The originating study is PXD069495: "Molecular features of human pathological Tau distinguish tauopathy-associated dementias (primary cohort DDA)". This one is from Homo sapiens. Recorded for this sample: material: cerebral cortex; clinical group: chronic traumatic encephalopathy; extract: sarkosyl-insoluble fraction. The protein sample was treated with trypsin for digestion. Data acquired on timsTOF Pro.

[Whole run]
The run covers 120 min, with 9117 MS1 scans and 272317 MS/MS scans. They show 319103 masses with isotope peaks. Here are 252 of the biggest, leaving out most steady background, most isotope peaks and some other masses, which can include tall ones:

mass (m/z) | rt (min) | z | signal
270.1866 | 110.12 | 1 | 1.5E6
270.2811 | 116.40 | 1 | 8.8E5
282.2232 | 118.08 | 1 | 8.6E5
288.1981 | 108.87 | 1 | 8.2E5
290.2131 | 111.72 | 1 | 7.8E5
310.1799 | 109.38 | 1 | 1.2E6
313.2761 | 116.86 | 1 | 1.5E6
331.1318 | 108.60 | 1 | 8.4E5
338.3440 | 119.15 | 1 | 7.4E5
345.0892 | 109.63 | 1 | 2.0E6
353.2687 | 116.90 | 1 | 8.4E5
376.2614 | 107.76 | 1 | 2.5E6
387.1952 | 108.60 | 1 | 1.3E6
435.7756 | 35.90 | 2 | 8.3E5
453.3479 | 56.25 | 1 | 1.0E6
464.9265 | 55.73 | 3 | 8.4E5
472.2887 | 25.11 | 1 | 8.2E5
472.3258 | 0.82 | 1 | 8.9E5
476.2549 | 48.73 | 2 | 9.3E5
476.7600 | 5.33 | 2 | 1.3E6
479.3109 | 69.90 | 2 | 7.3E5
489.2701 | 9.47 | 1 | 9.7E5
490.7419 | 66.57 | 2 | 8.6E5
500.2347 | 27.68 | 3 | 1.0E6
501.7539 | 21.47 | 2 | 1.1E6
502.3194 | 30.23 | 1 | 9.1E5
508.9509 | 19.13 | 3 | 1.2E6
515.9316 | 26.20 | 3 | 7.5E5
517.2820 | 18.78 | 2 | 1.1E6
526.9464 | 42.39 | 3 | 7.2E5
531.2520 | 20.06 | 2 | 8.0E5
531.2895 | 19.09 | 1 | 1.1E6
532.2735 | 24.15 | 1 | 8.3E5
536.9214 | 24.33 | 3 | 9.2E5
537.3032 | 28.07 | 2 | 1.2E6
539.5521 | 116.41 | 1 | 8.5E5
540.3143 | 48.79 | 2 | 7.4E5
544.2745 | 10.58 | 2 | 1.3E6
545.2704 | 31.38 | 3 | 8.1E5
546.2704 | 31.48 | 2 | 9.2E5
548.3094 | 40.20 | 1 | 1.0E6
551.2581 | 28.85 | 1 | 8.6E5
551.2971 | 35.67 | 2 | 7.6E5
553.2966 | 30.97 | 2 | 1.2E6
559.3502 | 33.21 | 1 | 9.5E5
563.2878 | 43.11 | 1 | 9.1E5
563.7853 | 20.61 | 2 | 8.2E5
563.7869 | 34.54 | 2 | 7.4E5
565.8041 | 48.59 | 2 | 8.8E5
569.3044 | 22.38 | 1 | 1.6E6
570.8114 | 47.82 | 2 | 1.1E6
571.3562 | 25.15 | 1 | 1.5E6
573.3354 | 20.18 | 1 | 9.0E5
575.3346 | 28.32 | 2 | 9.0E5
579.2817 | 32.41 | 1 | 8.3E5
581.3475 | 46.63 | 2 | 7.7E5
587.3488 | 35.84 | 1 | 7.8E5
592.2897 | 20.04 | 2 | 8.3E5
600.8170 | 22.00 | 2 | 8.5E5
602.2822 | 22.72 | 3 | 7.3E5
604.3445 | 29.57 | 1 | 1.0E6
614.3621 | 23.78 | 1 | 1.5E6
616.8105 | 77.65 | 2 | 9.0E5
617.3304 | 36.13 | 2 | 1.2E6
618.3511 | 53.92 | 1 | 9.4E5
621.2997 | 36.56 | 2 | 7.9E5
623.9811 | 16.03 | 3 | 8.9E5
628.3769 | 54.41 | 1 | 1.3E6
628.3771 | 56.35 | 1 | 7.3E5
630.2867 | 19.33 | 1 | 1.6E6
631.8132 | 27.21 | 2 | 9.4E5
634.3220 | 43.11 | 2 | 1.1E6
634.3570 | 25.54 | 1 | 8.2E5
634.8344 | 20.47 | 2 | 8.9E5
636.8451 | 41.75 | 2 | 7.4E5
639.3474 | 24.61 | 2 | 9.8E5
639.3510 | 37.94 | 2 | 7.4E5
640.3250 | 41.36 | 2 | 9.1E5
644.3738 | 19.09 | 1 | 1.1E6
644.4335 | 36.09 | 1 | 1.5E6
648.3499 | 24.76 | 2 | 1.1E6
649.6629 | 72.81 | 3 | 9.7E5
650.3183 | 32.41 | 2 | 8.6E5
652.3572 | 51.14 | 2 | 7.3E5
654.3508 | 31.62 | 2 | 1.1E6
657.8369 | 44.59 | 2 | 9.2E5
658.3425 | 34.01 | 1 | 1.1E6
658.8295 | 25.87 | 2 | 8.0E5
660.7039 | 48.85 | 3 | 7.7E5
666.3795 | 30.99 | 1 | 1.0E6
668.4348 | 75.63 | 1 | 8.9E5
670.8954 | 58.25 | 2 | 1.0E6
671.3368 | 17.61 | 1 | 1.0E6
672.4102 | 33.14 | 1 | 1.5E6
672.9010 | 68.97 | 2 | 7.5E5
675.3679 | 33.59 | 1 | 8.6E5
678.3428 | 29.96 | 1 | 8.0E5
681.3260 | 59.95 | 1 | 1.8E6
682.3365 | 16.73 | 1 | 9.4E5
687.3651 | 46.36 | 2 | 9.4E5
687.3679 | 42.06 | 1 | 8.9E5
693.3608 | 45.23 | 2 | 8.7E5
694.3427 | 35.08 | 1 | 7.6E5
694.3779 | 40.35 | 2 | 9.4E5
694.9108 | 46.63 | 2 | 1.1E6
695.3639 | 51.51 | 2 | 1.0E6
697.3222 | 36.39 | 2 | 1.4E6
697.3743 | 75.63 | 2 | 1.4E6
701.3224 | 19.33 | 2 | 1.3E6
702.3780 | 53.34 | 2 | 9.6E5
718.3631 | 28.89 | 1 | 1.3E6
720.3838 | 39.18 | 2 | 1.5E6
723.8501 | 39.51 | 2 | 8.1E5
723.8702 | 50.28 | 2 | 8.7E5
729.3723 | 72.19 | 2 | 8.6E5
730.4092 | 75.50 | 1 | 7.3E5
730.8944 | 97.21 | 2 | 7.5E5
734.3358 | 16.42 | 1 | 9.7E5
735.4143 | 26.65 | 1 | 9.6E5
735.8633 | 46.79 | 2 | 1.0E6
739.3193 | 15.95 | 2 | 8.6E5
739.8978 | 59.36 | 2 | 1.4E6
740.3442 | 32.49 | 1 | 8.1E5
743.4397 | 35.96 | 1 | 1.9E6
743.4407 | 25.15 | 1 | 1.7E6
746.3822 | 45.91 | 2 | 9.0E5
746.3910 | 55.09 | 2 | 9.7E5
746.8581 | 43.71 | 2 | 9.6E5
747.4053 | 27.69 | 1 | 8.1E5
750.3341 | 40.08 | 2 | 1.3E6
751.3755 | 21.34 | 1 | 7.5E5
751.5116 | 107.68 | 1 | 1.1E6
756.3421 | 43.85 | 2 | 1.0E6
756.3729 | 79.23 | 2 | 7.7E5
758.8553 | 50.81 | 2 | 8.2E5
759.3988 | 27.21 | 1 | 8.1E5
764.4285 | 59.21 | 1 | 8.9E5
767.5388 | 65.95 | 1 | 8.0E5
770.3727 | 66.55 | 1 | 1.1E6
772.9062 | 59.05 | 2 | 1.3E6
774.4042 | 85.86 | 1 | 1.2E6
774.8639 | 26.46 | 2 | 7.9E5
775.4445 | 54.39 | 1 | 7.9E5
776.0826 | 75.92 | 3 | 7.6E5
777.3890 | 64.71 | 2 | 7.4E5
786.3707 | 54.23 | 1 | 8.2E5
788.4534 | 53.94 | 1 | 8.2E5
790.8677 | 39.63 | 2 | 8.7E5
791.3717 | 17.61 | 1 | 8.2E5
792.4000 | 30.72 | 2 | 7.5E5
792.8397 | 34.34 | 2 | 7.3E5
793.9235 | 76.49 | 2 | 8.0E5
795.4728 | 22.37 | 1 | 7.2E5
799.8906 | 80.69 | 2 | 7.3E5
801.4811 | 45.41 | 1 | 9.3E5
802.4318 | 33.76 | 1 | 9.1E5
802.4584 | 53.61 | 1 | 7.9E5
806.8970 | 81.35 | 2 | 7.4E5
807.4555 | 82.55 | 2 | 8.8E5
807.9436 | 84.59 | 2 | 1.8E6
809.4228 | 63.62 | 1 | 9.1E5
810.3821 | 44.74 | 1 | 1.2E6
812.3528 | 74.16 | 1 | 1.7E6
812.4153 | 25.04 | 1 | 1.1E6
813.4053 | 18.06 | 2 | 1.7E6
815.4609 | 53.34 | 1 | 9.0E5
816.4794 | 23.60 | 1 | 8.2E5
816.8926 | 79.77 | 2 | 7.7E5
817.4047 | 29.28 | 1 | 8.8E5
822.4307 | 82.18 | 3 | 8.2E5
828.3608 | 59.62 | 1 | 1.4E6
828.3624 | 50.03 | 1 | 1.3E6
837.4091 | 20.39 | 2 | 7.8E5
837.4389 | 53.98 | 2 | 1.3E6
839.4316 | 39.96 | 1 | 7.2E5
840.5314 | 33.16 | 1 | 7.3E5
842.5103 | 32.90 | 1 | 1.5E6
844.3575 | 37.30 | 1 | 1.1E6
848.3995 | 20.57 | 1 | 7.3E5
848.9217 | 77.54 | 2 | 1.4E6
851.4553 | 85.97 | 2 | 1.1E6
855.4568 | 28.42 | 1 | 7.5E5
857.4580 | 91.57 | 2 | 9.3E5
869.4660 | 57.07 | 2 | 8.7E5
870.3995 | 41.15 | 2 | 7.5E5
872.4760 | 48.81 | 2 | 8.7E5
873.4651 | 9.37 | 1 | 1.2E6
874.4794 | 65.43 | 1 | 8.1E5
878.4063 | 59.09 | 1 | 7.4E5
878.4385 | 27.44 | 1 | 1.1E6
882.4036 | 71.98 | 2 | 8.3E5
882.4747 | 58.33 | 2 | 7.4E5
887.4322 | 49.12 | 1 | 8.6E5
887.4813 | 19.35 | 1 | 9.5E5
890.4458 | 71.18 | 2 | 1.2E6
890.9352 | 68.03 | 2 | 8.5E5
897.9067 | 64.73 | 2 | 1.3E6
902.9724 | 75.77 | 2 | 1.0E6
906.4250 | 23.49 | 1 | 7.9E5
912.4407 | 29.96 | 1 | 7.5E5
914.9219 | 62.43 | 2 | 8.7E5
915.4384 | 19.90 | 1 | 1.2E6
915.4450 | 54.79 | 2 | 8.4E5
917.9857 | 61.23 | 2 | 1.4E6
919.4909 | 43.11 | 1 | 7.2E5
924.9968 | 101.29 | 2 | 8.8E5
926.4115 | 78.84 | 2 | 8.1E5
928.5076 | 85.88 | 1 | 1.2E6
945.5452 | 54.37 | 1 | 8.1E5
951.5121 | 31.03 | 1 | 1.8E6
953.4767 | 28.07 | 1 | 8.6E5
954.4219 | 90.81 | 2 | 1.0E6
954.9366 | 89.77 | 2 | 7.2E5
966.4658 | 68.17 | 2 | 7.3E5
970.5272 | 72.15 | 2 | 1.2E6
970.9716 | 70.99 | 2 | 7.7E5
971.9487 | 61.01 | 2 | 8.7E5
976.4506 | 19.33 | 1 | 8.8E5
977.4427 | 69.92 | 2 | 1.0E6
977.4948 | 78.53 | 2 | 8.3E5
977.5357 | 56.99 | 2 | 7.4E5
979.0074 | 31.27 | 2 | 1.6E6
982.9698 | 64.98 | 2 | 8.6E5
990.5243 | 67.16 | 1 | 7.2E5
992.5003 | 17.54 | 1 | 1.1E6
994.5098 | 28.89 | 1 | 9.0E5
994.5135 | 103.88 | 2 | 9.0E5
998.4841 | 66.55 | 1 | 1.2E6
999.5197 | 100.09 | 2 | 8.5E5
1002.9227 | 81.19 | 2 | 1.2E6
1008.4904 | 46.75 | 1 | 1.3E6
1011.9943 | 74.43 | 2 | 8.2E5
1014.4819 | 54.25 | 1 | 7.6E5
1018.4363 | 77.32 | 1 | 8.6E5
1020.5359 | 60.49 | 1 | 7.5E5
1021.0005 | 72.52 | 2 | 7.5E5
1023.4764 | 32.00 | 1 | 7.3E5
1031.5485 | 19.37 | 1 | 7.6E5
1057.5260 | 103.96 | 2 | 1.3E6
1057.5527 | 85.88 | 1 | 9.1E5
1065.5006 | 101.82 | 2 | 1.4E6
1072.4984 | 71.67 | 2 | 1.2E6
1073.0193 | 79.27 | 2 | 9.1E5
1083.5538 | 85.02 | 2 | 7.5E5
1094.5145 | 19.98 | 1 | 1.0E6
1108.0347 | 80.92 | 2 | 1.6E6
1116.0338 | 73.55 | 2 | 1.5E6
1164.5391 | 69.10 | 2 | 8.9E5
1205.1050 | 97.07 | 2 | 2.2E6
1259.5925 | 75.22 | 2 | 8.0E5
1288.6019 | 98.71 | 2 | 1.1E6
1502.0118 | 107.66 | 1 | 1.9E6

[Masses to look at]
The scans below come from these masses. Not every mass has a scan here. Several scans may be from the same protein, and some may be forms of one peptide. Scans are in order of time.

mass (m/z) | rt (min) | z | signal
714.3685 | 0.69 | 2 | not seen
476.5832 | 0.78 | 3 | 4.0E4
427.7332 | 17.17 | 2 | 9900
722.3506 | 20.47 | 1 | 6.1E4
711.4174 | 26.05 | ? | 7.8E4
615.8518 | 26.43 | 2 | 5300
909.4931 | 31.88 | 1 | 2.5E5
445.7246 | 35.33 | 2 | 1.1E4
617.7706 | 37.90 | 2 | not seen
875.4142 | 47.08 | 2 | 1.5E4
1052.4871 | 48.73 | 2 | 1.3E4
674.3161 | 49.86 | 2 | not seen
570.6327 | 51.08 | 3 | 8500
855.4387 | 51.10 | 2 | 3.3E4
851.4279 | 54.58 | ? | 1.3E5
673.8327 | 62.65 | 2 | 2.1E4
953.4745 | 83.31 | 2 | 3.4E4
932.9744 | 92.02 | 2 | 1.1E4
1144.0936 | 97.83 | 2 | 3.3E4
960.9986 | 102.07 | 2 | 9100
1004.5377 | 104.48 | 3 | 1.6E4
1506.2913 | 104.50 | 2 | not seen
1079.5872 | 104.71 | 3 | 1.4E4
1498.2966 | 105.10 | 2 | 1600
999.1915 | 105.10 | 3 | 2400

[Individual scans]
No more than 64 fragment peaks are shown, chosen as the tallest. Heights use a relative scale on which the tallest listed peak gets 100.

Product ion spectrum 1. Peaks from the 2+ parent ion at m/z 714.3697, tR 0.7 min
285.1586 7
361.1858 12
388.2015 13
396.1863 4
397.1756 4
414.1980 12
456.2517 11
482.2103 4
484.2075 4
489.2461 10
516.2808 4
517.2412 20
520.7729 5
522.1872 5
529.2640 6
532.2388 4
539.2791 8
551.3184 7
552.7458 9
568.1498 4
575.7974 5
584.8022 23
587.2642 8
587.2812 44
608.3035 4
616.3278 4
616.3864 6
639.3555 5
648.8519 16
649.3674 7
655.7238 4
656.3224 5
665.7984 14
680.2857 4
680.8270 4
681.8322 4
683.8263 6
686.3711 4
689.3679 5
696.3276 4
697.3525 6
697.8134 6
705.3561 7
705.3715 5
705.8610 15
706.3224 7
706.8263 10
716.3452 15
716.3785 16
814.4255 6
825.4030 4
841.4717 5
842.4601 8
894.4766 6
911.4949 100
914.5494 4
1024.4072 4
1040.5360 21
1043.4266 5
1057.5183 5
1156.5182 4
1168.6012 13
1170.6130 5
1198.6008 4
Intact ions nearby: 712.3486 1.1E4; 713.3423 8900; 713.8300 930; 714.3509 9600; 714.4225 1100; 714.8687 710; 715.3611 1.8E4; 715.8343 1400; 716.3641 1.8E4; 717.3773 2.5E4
Peptide matches:
1. MKQEPVKPEEGR (almost certain, 99%)
Source protein: Transforming protein RhoA (RHOA, P61586)
Peak assignments:
y3	361.19
b3	388.20
y8 2+	456.25
a4	489.25
b4	517.24
y9 2+	520.77
internal-PVKPE	551.32
y10-H2O 2+	575.80
y10 2+	584.80
y5	587.28
y11 2+	648.85
b6-NH3	696.33
y6-H2O	697.35
p-H2O 2+	705.37
p-NH3 2+	705.86
b7	841.47
y8-NH3	894.48
y8	911.49
y9	1040.54
y10	1168.60

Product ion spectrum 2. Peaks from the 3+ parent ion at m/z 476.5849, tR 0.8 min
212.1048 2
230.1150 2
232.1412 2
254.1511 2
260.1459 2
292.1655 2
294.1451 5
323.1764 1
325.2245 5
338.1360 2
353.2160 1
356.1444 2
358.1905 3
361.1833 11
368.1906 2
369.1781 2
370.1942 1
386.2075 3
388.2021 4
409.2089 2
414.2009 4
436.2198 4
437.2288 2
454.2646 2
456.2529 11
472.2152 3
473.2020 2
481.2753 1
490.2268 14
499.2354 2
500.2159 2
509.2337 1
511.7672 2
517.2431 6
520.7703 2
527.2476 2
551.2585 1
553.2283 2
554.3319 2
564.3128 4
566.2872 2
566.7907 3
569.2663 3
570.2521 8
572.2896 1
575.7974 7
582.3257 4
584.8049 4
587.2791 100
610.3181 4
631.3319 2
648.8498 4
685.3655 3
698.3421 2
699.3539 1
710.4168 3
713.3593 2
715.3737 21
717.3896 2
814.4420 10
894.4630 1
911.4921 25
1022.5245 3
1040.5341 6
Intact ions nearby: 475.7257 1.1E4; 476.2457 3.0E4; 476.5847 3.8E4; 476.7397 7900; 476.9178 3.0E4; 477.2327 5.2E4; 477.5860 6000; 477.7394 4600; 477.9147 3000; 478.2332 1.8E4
The same neutral mass as scan 1, in a different charge state and at about the same time. The peaks in common include scan 1's y3, y5, y8, y8 2+, y9, y9 2+, y10 2+ and y11 2+.
Peptide matches:
1. MKQEPVKPEEGR (almost certain, 99%)
Source protein: Transforming protein RhoA (RHOA, P61586)
Peak assignments:
y2	232.14
b2	260.15
y5 2+	294.15
internal-PVK	325.22
internal-PEE-H2O	338.14
internal-PEE	356.14
y6 2+	358.19
y3	361.18
b3-H2O	370.19
b3	388.20
internal-EPVK	454.26
y8 2+	456.25
y4-H2O	472.22
y4-NH3	473.20
y4	490.23
b4-H2O	499.24
b4-NH3	500.22
y9-H2O 2+	511.77
b4	517.24
y9 2+	520.77
y5-H2O	569.27
y5-NH3	570.25
y10-H2O 2+	575.80
y10 2+	584.80
y5	587.28
y11 2+	648.85
y6-NH3	698.34
b6	713.36
y6	715.37
y7	814.44
y8-NH3	894.46
y8	911.49
y9-H2O	1022.52
y9	1040.53

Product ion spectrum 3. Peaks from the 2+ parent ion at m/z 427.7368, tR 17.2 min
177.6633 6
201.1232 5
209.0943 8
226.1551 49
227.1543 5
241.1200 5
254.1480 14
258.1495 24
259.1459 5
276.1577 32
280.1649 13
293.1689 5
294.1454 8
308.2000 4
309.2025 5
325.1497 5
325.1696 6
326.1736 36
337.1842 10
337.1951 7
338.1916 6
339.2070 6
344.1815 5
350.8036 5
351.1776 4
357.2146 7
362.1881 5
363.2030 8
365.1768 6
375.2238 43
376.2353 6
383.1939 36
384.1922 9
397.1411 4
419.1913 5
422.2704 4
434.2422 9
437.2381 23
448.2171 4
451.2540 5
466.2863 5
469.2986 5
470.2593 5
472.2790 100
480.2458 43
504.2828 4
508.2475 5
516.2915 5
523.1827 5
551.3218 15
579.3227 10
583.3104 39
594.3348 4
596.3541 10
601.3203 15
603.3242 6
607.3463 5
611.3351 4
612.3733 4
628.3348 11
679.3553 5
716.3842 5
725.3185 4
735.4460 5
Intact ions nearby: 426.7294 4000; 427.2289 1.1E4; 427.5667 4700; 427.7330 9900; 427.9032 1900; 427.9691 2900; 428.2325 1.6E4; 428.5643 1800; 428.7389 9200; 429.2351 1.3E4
Peptide matches:
1. GT(-18.01)LEPVEK (more likely than not, 80%)
Source protein: Heat shock-related 70 kDa protein 2 (HSPA2, P54652) (or a close relative), if the peptide is right
Peak assignments:
a3	226.16
b3	254.15
y2-H2O	258.15
y2	276.16
internal-T(-18.01)LE	326.17
y3-H2O	357.21
b4-H2O	365.18
y3	375.22
b4	383.19
y4	472.28
b5	480.25
a6	551.32
b6	579.32
y5-H2O	583.31
y5	601.32

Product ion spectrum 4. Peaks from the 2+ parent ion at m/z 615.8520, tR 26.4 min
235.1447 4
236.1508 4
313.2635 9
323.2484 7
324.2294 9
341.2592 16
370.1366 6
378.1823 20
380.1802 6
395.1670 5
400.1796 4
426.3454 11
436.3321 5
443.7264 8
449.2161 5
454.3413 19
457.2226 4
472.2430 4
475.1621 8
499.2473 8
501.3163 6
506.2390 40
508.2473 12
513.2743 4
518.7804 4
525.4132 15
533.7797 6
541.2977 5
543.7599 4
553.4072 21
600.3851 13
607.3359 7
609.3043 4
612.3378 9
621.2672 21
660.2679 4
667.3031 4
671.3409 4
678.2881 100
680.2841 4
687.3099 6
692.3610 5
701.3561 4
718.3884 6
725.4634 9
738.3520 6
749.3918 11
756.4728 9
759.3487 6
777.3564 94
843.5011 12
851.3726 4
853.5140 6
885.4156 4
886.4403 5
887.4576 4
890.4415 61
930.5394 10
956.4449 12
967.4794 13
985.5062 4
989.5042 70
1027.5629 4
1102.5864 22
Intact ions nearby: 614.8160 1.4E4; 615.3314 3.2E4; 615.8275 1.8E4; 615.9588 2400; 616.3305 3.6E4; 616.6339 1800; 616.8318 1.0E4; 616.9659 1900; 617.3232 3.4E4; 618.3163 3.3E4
Peptide matches:
1. KLVIVGDGAC(+71.04)GK (almost certain, 99%)
Source protein: Transforming protein RhoA (RHOA, P61586) (or a close relative)
Peak assignments:
a3	313.26
b3-H2O	323.25
b3-NH3	324.23
b3	341.26
y3	378.18
y8-H2O 2+	380.18
a4	426.35
b4-H2O	436.33
y4	449.22
b4	454.34
y5	506.24
a5	525.41
b5	553.41
p-NH3 2+	607.34
y6	621.27
y7	678.29
b7	725.46
y8-H2O	759.35
y8	777.36
b9	853.51
y9	890.44
y10	989.50
b10	1027.56
y11	1102.59
Likely interfering peptide: GASSSSGVVVQVR, charge 2, m/z 616.84; its peaks: y4 501.32, y5 600.39, y7 756.47, y8 843.50, y9 930.54

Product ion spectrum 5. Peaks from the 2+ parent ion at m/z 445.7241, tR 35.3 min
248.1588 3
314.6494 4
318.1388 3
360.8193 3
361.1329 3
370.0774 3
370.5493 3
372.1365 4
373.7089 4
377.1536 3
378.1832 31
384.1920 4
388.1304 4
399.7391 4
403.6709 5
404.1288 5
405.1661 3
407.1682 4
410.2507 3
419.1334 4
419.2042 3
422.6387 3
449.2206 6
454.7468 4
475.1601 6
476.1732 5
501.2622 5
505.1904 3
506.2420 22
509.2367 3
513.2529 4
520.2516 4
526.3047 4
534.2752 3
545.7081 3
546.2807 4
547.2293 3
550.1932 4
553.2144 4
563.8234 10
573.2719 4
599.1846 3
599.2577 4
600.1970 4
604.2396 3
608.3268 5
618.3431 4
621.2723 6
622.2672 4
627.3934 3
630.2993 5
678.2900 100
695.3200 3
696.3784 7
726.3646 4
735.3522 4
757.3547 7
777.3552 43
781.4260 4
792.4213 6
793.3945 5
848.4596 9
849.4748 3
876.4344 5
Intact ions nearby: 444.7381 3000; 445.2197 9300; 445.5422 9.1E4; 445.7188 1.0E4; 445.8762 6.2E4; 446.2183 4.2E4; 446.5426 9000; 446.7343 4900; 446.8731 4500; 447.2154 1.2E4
Relative to scan 4, this peptide measures about 340.26 Da lighter. Recurring here: scan 4's y3, y4, y5, y6, y7 and y8.
Peptide matches:
1. IVGDGAC(+71.04)GK (almost certain, 99%)
Source protein: Transforming protein RhoA (RHOA, P61586) (or a close relative)
Peak assignments:
y3	378.18
y4	449.22
y5	506.24
y6-NH3	604.24
y6	621.27
y7	678.29
y8	777.36

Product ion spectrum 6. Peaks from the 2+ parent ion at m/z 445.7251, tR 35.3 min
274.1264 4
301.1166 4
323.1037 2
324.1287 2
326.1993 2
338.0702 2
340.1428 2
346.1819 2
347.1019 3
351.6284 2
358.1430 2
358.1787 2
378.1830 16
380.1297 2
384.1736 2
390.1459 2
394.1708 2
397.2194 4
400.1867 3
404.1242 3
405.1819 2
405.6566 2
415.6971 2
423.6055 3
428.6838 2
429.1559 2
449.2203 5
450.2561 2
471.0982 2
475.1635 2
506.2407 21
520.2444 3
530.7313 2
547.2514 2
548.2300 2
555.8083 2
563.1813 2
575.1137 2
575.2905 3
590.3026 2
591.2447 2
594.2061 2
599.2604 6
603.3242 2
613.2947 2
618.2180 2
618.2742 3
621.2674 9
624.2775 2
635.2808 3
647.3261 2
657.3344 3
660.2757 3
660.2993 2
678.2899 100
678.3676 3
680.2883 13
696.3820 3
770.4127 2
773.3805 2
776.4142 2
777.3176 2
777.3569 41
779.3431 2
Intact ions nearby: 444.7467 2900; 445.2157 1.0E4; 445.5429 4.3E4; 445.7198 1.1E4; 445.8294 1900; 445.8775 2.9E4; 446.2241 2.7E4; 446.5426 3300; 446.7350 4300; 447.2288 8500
Same precursor as scan 5 and at about the same time. Recurring here: that scan's y3, y4, y5, y6, y7 and y8.
Peptide matches:
1. IVGDGAC(+71.04)GK (almost certain, 99%)
Source protein: Transforming protein RhoA (RHOA, P61586) (or a close relative)
Peak assignments:
internal-GDGA	301.12
y3	378.18
y4	449.22
y5	506.24
y6	621.27
y7-H2O	660.28
y7	678.29
y8	777.36

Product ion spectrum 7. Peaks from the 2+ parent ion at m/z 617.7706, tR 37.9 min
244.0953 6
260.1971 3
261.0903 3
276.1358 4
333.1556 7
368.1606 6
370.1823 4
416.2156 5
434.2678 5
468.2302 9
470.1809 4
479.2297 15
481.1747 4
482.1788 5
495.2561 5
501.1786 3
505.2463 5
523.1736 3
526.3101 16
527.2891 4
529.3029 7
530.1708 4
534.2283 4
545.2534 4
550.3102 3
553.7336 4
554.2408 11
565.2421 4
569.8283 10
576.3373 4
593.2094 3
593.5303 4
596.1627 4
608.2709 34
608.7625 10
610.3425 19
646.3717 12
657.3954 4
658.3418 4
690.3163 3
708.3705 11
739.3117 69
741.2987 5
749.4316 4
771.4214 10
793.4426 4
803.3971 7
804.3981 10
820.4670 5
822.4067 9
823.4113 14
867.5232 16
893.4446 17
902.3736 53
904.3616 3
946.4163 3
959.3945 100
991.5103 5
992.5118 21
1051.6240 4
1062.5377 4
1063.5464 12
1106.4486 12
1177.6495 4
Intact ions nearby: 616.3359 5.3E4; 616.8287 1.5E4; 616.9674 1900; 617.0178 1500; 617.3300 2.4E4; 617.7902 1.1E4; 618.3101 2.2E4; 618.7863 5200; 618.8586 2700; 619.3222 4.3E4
Peptide matches:
1. GAFGYMEC(+71.04)SAK (almost certain, 99%)
Source protein: Transforming protein RhoA (RHOA, P61586)
Peak assignments:
internal-ME	261.09
b3	276.14
b4	333.16
internal-FGY	368.16
y4	479.23
internal-GYME	481.17
y9 2+	553.73
y5	608.27
p-H2O 2+	608.76
y6	739.31
y7	902.37
y8	959.39

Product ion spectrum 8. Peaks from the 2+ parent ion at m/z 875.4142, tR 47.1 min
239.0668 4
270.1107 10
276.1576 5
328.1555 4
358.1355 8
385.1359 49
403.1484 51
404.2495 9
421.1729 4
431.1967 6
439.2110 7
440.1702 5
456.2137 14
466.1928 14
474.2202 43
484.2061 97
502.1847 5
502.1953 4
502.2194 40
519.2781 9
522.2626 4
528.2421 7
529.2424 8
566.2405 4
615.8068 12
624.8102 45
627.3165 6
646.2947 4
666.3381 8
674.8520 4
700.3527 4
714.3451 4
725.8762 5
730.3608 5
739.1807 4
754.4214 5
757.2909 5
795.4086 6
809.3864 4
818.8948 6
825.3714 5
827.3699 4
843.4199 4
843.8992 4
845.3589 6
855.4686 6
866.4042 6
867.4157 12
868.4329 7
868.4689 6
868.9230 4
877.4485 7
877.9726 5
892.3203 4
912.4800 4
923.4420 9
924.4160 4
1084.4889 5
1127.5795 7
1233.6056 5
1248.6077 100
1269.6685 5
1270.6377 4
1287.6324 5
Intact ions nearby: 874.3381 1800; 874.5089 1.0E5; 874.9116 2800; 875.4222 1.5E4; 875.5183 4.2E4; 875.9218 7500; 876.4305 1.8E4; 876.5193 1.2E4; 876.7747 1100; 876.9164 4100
Peptide matches:
1. N(+0.98)GETVPIDEQFDKEK (highly likely, 95%)
Source protein: Kinesin-1 heavy chain (KIF5B, P33176)
Peak assignments:
y2	276.16
b4-H2O	385.14
b4	403.15
y3	404.25
a5	474.22
b5-H2O	484.21
b5	502.22
y4	519.28
y10-H2O 2+	615.81
y10 2+	624.81
y5	666.34
y14-NH3 2+	809.39
b8	827.37
p-H2O 2+	866.40
y7	923.44
b10	1084.49
y10	1248.61

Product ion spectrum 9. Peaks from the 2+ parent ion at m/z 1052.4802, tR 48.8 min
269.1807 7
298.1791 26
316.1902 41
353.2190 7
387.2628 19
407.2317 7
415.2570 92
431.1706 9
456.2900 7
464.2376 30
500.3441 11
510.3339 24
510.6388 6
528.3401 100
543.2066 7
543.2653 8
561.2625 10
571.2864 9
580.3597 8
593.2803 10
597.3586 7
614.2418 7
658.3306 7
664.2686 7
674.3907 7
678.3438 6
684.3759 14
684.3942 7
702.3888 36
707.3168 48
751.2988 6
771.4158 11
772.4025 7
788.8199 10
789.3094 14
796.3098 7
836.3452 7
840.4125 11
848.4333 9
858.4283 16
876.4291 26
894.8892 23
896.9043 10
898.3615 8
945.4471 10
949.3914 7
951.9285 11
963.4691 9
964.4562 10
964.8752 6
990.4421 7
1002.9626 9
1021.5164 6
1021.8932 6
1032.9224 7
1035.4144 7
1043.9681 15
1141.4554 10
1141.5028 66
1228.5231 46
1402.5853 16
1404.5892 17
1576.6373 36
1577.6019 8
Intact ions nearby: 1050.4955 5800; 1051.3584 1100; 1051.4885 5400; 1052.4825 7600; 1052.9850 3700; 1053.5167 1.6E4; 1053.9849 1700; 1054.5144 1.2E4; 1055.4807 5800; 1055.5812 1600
Peptide matches:
1. TTIVIC(+71.04)C(+71.04)SPSSYNESETK (almost certain, 99%)
Source protein: Kinesin-1 heavy chain (KIF5B, P33176)
Peak assignments:
b3-H2O	298.18
b3	316.19
a4	387.26
b4	415.26
y4	464.24
a5	500.34
b5-H2O	510.33
b5	528.34
y5	593.28
a6	674.39
b6-H2O	684.38
b6	702.39
y6	707.32
y13 2+	788.82
y14-H2O 2+	836.35
b7-H2O	858.43
b7	876.43
y15 2+	894.89
b8-H2O	945.45
b8	963.47
p-NH3 2+	1043.97
y10	1141.50
y11	1228.52
y12	1402.59
y13	1576.64

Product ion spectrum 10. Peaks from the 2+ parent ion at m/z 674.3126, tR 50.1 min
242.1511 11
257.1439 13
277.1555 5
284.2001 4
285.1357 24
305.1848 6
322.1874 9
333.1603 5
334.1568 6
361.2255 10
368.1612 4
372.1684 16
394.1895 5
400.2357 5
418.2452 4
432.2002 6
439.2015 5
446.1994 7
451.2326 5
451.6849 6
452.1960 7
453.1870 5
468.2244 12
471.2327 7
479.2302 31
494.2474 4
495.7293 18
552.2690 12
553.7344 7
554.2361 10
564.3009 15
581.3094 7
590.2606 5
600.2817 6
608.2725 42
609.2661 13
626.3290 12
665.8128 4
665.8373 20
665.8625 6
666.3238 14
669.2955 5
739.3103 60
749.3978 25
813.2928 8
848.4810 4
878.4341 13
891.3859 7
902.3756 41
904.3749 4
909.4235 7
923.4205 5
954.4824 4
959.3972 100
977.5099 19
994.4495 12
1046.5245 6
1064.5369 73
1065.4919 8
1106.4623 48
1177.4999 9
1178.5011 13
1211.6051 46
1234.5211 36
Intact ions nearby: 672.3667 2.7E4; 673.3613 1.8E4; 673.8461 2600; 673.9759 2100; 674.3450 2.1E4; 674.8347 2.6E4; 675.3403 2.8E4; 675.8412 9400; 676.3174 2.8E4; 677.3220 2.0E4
Relative to scan 7, this peptide measures about 113.08 Da heavier. Recurring here: scan 7's y4, y5, y6, y7, y8 and y9 2+.
Peptide matches:
1. IGAFGYMEC(+71.04)SAK (almost certain, 99%)
Source protein: Transforming protein RhoA (RHOA, P61586)
Peak assignments:
b3	242.15
y3	305.18
internal-FGY	368.16
y7 2+	451.68
y4	479.23
y9 2+	553.73
y9 2+ isotope	554.24
y5-H2O	590.26
y5	608.27
y6	739.31
y7	902.38
y8	959.40
y9	1106.46
y10	1177.50
y10 isotope	1178.50
y11	1234.52

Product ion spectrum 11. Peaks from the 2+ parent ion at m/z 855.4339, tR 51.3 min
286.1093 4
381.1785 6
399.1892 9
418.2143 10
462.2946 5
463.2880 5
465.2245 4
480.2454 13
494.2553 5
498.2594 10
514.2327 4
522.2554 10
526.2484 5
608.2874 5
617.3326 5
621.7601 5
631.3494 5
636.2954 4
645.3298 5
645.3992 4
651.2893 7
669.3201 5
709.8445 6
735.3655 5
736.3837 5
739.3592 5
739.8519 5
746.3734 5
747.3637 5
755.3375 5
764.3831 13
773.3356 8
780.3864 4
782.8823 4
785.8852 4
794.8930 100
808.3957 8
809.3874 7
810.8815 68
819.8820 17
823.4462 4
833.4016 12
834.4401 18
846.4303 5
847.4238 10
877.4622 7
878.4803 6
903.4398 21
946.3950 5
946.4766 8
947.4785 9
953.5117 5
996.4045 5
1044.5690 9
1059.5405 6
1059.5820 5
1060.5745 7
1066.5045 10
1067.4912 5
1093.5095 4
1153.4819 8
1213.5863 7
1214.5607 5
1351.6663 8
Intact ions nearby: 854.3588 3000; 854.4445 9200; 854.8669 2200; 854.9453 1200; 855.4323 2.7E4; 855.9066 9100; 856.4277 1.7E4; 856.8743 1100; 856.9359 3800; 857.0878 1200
Peptide matches:
1. TKEYELLSDELNQK (almost certain, 99%)
Source protein: Kinesin-1 heavy chain (KIF5B, P33176)
Peak assignments:
y8-NH3 2+	465.22
b4	522.26
y5	631.35
b5	651.29
b12-NH3 2+	709.84
a6	736.38
y6	746.37
b6-NH3	747.36
b6	764.38
y7	833.40
p-H2O 2+	846.43
b7	877.46
y8	946.48
b8-NH3	947.48
y9	1059.58
y11	1351.67

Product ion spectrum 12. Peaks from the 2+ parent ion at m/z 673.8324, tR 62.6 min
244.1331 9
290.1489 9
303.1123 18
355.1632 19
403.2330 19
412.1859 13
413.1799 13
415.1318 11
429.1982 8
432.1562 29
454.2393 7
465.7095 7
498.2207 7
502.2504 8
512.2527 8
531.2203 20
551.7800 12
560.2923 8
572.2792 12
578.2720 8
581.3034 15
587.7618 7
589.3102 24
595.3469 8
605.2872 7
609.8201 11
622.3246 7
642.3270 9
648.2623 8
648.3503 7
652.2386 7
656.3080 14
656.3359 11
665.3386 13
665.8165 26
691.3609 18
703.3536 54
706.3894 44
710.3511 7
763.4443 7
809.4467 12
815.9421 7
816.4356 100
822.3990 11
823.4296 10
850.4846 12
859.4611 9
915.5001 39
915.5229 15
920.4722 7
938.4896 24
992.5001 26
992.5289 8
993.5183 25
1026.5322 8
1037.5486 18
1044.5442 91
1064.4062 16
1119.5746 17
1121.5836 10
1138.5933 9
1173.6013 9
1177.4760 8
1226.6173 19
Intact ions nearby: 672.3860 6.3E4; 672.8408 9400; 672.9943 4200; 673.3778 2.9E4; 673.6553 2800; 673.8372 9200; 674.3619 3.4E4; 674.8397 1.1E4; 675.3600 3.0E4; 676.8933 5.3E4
Peptide matches:
1. C(+71.04)QEVINWLDR (almost certain, 99%)
Source protein: Heat shock-related 70 kDa protein 2 (HSPA2, P54652)
Peak assignments:
y2	290.15
b2	303.11
y3	403.23
b3-NH3	415.13
b3	432.16
b4	531.22
y4-NH3	572.28
y4	589.31
y5	703.35
y6	816.44
y7	915.50
y8-H2O	1026.53
y8	1044.54

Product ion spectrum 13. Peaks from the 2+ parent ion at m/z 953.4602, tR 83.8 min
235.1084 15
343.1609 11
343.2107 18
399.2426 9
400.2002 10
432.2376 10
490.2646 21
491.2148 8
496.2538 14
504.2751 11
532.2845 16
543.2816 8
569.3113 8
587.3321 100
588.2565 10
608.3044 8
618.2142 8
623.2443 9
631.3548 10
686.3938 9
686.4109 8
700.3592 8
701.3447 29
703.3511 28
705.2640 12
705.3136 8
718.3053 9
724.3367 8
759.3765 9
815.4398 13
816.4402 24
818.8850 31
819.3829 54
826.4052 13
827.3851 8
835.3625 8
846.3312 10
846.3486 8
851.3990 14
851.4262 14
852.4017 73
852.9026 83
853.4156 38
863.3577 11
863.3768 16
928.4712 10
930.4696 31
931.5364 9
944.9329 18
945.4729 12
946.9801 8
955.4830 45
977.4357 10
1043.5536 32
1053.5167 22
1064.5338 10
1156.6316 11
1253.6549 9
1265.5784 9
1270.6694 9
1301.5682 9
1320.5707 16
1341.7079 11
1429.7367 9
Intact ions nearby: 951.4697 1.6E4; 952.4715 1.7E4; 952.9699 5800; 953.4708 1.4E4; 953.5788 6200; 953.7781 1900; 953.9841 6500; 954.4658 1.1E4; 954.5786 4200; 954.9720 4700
Peptide matches:
1. GSMSDSANILDEVPFPAR (almost certain, 99%)
Source protein: Membrane protein MLC1 (MLC1, Q15049)
Peak assignments:
y3	343.21
y5	587.33
b7-H2O	618.21
y6	686.39
y7	815.44
a9	835.36
b9-NH3	846.33
b9	863.36
y8	930.47
p-NH3 2+	944.93
y9	1043.55
y10	1156.63
y11-NH3	1253.65
y11	1270.67
b13-H2O	1301.57
y12	1341.71

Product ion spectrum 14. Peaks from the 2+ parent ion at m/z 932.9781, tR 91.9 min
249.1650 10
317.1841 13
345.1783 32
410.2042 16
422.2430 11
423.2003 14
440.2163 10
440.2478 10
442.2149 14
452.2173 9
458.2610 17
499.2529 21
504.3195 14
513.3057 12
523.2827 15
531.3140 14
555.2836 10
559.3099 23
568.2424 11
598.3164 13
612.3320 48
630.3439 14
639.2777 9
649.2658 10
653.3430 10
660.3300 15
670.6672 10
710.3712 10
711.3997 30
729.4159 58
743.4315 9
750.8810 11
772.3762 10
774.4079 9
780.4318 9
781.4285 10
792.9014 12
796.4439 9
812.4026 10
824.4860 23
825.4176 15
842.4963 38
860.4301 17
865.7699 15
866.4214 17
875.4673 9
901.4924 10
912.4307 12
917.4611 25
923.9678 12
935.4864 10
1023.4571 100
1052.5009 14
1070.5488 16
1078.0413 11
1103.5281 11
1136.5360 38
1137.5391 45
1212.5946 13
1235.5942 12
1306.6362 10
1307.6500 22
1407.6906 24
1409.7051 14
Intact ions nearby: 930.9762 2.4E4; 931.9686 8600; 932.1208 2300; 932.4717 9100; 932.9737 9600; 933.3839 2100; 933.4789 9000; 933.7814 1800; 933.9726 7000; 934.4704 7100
Peptide matches:
1. SSGILTAVLPC(+71.04)LAYDDR (almost certain, 99%)
Source protein: Protein VAC14 homolog (VAC14, Q08AM6)
Peak assignments:
a4	317.18
b4	345.18
b5-H2O	440.25
b5	458.26
a6	531.31
b6	559.31
y4	568.24
b7-H2O	612.33
b7	630.34
y5	639.28
b8-H2O	711.40
b8	729.42
b9-H2O	824.49
b9	842.50
p-H2O 2+	923.97
y8	1023.46
y9	1136.54
y9 isotope	1137.54
y10	1235.59
y11	1306.64
y12	1407.69

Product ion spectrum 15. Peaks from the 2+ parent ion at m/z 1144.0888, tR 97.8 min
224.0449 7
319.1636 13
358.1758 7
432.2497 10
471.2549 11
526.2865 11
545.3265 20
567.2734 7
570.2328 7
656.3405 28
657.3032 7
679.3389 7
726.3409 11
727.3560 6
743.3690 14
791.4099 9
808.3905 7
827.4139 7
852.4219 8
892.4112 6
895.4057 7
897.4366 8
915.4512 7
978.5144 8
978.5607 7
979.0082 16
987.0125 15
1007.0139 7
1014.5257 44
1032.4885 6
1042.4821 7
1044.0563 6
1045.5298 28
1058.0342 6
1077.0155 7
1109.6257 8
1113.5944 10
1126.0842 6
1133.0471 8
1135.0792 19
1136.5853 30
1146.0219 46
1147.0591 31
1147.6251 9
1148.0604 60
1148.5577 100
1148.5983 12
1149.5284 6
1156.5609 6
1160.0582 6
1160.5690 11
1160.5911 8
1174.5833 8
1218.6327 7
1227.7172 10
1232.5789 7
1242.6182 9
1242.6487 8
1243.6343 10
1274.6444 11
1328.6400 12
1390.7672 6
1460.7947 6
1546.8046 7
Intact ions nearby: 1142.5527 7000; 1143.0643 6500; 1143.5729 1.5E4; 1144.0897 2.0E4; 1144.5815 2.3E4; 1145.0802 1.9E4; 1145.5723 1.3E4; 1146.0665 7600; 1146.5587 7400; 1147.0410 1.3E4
Peptide matches:
1. SINPDEAVAYGAAVQ(+0.98)AAILIGDK (more likely than not, 65%)
Source protein: Heat shock-related 70 kDa protein 2 (HSPA2, P54652), if the peptide is right
Peak assignments:
y3	319.16
y4	432.25
y5	545.33
b8-H2O	808.39
b9	897.44
y20-NH3 2+	978.51
y20-NH3 2+ isotope	979.01
y20 2+	987.01
b10-H2O	1042.48
y21 2+	1044.06
p-H2O 2+	1135.08
y13	1227.72
y14	1390.77

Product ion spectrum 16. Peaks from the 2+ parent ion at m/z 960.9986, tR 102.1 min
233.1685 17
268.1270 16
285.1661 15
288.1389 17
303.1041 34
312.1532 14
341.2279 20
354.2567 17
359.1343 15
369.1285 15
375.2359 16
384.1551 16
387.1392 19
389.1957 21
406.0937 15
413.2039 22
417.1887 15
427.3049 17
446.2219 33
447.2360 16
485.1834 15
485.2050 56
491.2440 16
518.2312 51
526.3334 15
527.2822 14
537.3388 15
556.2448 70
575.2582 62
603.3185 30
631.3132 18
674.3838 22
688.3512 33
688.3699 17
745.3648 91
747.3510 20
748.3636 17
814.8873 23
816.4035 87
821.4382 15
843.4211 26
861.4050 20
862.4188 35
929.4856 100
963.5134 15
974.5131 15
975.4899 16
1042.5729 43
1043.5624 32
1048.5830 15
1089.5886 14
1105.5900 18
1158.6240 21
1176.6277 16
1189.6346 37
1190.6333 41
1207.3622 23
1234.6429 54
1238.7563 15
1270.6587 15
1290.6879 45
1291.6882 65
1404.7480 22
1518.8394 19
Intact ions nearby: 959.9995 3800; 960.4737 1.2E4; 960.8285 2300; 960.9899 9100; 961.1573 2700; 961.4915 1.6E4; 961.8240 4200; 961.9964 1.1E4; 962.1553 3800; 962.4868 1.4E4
Peptide matches:
1. ETC(+71.04)LITFLLAGIEC(+71.04)PR (almost certain, 99%)
Source protein: Staphylococcal nuclease domain-containing protein 1 (SND1, Q7KZF4)
Peak assignments:
b3-H2O	387.14
y3	446.22
b4	518.23
y4	575.26
a5	603.32
b5	631.31
y5	688.35
y6	745.36
y7	816.40
b7-H2O	861.41
y8	929.49
b8-H2O	974.51
y9	1042.57
b9	1105.59
b10-H2O	1158.62
b10	1176.63
y10	1189.63
y10 isotope	1190.63
y11	1290.69
y11 isotope	1291.69

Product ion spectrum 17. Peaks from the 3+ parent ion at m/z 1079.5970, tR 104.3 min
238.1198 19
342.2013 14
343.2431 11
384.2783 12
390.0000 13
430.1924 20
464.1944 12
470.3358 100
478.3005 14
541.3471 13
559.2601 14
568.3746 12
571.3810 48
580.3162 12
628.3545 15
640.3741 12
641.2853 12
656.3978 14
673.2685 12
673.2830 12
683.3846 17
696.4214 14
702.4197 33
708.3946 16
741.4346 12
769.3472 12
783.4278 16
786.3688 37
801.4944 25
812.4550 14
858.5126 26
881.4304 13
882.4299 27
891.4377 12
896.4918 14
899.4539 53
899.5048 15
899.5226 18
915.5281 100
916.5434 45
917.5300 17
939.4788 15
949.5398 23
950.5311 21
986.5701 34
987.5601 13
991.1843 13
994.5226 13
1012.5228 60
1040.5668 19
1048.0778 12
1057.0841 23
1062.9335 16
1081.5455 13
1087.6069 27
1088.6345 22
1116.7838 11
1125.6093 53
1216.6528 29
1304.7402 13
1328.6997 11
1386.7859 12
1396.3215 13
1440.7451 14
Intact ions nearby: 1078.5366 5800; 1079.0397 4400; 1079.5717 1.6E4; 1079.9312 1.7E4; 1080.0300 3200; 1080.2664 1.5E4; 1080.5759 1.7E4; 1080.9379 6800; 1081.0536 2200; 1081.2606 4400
Peptide matches:
1. SENVQDLLLLDVTPLSLGIETAGGVMTPLIK (almost certain, 99%)
Source protein: Heat shock-related 70 kDa protein 2 (HSPA2, P54652)
Peak assignments:
internal-DLL	342.20
b4	430.19
y4	470.34
y5	571.38
b6	673.28
y6	702.42
y15-H2O 2+	741.43
b7-NH3	769.35
b7	786.37
y7	801.49
y8	858.51
b8-H2O	881.43
b8-NH3	882.43
b8	899.45
y9	915.53
y19 2+	949.54
y10	986.57
b9-H2O	994.52
b9	1012.52
y21-NH3 2+	1048.08
y11	1087.61
b10	1125.61
y12	1216.65
y14	1386.79
b13	1440.75

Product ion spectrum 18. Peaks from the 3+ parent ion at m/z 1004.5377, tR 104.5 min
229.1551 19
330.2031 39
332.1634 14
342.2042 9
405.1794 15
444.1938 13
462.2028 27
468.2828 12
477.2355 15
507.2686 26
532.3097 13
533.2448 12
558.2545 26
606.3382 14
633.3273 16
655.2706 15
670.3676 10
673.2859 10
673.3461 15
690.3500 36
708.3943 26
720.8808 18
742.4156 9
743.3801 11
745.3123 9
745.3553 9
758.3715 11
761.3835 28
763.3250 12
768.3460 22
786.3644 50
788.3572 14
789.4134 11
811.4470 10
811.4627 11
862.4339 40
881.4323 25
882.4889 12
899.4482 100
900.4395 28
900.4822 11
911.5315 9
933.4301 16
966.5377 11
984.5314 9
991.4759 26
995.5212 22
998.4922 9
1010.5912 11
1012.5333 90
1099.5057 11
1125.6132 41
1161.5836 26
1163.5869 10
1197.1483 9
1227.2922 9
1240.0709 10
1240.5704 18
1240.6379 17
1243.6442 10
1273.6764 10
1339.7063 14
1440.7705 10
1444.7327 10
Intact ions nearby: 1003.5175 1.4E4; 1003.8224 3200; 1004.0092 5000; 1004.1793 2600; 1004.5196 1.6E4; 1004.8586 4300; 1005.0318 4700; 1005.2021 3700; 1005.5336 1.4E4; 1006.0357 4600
Compared with scan 17, the neutral mass is about 225.18 Da lighter. Recurring here: that scan's b6, b7, b8, b9, b10 and b13. Moved by the same mass: that scan's y6 to 477.24 (y4 here), y8 to 633.33 (y6 here), y9 to 690.35 (y7 here), y10 to 761.38 (y8 here), y11 to 862.43 (y9 here).
Peptide matches:
1. SENVQDLLLLDVTPLSLGIETAGGVM(+15.99)TPL (almost certain, 99%)
Source protein: Heat shock-related 70 kDa protein 2 (HSPA2, P54652)
Peak assignments:
y2	229.16
y3	330.20
internal-DLL	342.20
internal-GVM(+15.99)T	405.18
internal-PLSLG	468.28
y4	477.24
b5	558.25
y6	633.33
b6-H2O	655.27
b6	673.29
y7	690.35
y8-H2O	743.38
a7	758.37
y8	761.38
b7-H2O	768.35
b7	786.36
y9	862.43
b8-H2O	881.43
b8	899.45
a9	984.53
y10	991.48
b9	1012.53
b10	1125.61
y12	1161.58
b11	1240.64
b12	1339.71
b13	1440.77

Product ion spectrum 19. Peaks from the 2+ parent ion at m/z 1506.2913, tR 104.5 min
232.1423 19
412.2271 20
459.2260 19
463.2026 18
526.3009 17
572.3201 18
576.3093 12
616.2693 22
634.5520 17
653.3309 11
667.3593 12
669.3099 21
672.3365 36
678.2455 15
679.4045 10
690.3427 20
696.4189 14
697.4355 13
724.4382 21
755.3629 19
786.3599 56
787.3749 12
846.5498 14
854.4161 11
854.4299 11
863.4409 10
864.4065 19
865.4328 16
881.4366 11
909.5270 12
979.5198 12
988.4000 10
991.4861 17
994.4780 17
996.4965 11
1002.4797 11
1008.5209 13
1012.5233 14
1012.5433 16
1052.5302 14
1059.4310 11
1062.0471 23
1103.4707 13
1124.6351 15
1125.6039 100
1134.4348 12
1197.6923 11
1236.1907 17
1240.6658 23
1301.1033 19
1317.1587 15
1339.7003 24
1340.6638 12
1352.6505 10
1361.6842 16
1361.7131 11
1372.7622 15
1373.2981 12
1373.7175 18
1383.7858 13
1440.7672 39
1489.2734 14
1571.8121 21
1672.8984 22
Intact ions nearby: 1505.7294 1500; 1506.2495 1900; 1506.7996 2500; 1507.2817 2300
The same neutral mass as scan 18, at another charge and at about the same time. Recurring here: scan 18's b7, b9, b10, b12, b13, y7 and y10.
Peptide matches:
1. SENVQDLLLLDVTPLSLGIETAGGVM(+15.99)TPL (more likely than not, 75%)
2. SENVQDLLLLDVTPLSLGIETAGGVMTP(+15.99)L (less likely, 5%)
The fragments leave the site open.
Source protein: Heat shock-related 70 kDa protein 2 (HSPA2, P54652)
Peak assignments, assuming the first:
y4-H2O	459.23
y5	576.31
y7-H2O	672.34
y7	690.34
b7	786.36
b8-H2O	881.44
y10	991.49
b9	1012.52
b10	1125.60
b11	1240.67
b12	1339.70
y14	1361.68
b13	1440.77
y16	1571.81
y17	1672.90

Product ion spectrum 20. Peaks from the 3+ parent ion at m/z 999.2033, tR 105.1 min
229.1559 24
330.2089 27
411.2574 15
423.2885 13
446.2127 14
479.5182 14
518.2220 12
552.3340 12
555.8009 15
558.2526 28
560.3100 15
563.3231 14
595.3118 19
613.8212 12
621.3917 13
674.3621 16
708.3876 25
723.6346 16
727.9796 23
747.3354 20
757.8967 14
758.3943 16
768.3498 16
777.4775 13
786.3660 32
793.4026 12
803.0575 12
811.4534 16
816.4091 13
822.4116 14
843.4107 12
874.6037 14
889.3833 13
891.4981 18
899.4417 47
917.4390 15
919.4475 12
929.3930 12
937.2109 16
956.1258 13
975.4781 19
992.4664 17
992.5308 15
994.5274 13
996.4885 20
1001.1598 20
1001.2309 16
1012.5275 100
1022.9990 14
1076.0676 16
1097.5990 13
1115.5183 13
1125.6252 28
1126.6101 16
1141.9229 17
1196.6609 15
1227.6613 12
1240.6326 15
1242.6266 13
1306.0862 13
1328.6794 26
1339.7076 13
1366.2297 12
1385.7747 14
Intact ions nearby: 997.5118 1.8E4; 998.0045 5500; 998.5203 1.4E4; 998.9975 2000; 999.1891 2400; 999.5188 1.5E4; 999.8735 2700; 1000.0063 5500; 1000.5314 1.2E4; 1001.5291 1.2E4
Relative to scan 18, this peptide measures about 16.00 Da lighter. Recurring here: scan 18's b7, b8, b9, b10, b11, b12, y2 and y3. Moved by the same mass: that scan's y7 to 674.36, y10 to 975.48.
Peptide matches:
1. SENVQDLLLLDVTPLSLGIETAGGVMTPL (highly likely, 90%)
Source protein: Heat shock-related 70 kDa protein 2 (HSPA2, P54652)
Peak assignments:
y2	229.16
y3	330.21
internal-VTPL	411.26
b5	558.25
y5	560.31
y7	674.36
b7-H2O	768.35
b7	786.37
b8	899.44
y10	975.48
b9-H2O	994.53
b9	1012.53
b10	1125.63
b11	1240.63
b12	1339.71

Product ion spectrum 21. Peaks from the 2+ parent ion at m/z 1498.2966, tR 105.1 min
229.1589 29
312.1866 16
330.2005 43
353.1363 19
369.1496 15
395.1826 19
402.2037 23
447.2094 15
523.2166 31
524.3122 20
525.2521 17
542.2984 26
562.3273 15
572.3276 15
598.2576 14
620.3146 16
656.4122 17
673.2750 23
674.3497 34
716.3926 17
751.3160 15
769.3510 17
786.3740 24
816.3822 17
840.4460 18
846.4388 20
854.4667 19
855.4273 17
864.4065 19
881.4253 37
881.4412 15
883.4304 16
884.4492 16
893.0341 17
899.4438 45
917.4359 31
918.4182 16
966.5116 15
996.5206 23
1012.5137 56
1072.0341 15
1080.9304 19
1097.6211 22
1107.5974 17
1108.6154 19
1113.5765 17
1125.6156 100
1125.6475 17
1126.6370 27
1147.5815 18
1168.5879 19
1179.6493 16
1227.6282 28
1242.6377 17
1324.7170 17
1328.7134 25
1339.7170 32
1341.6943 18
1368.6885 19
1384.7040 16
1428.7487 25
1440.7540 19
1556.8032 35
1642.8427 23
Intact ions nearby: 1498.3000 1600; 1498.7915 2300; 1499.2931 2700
The same neutral mass as scan 20, in a different charge state and at about the same time. Recurring here: that scan's b7, b8, b9, b10, b12, y2, y3 and y7.
Peptide matches:
1. SENVQDLLLLDVTPLSLGIETAGGVMTPL (highly likely, 90%)
Source protein: Heat shock-related 70 kDa protein 2 (HSPA2, P54652)
Peak assignments:
y2	229.16
y3-H2O	312.19
y3	330.20
y5-H2O	542.30
b6	673.28
y7	674.35
b7	786.37
y9	846.44
b8-H2O	881.44
b8	899.44
b9	1012.51
a10	1097.62
b10-H2O	1107.60
b10	1125.62
b12	1339.72
b13	1440.75

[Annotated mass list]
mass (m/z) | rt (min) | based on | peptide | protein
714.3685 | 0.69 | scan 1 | MKQEPVKPEEGR | RHOA
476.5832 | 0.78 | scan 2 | MKQEPVKPEEGR | RHOA
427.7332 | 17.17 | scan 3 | GT(-18.01)LEPVEK (uncertain) | HSPA2 (or a close relative), if the peptide is right
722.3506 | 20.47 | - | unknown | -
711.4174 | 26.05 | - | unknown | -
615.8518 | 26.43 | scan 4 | KLVIVGDGAC(+71.04)GK | RHOA (or a close relative)
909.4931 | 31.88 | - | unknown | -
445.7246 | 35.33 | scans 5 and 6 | IVGDGAC(+71.04)GK | RHOA (or a close relative)
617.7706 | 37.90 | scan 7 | GAFGYMEC(+71.04)SAK | RHOA
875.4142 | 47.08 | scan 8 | N(+0.98)GETVPIDEQFDKEK | KIF5B
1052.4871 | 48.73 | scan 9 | TTIVIC(+71.04)C(+71.04)SPSSYNESETK | KIF5B
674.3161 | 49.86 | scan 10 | IGAFGYMEC(+71.04)SAK | RHOA
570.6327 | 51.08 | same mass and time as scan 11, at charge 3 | TKEYELLSDELNQK | KIF5B
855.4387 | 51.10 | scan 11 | TKEYELLSDELNQK | KIF5B
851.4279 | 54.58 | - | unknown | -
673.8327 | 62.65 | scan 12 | C(+71.04)QEVINWLDR | HSPA2
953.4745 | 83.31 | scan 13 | GSMSDSANILDEVPFPAR | MLC1
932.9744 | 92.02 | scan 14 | SSGILTAVLPC(+71.04)LAYDDR | VAC14
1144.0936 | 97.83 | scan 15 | SINPDEAVAYGAAVQ(+0.98)AAILIGDK (uncertain) | HSPA2, if the peptide is right
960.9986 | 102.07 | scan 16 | ETC(+71.04)LITFLLAGIEC(+71.04)PR | SND1
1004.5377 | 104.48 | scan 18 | SENVQDLLLLDVTPLSLGIETAGGVM(+15.99)TPL | HSPA2
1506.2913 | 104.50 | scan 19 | SENVQDLLLLDVTPLSLGIETAGGVM(+15.99)TPL (site uncertain) | HSPA2
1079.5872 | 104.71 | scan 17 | SENVQDLLLLDVTPLSLGIETAGGVMTPLIK | HSPA2
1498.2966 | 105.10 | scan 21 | SENVQDLLLLDVTPLSLGIETAGGVMTPL | HSPA2
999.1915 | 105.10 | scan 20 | SENVQDLLLLDVTPLSLGIETAGGVMTPL | HSPA2

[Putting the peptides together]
- Scans 1, 2, 4, 5, 6, 7 and 10: 5 peptides of Transforming protein RhoA (RHOA, P61586). These scans cover residues 7-18, 134-145 and 151-162 of its 193 residues. 2 of the peptides could also come from a close relative.
- Scans 8, 9 and 11: 3 peptides of Kinesin-1 heavy chain (KIF5B, P33176). These scans cover residues 296-313, 370-384 and 513-526 of its 963 residues.
- Scans 12, 17, 18, 19, 20 and 21: 3 peptides of Heat shock-related 70 kDa protein 2 (HSPA2, P54652). These scans cover residues 388-418 and 577-586 of its 639 residues. Scans 3 and 15 may belong here too.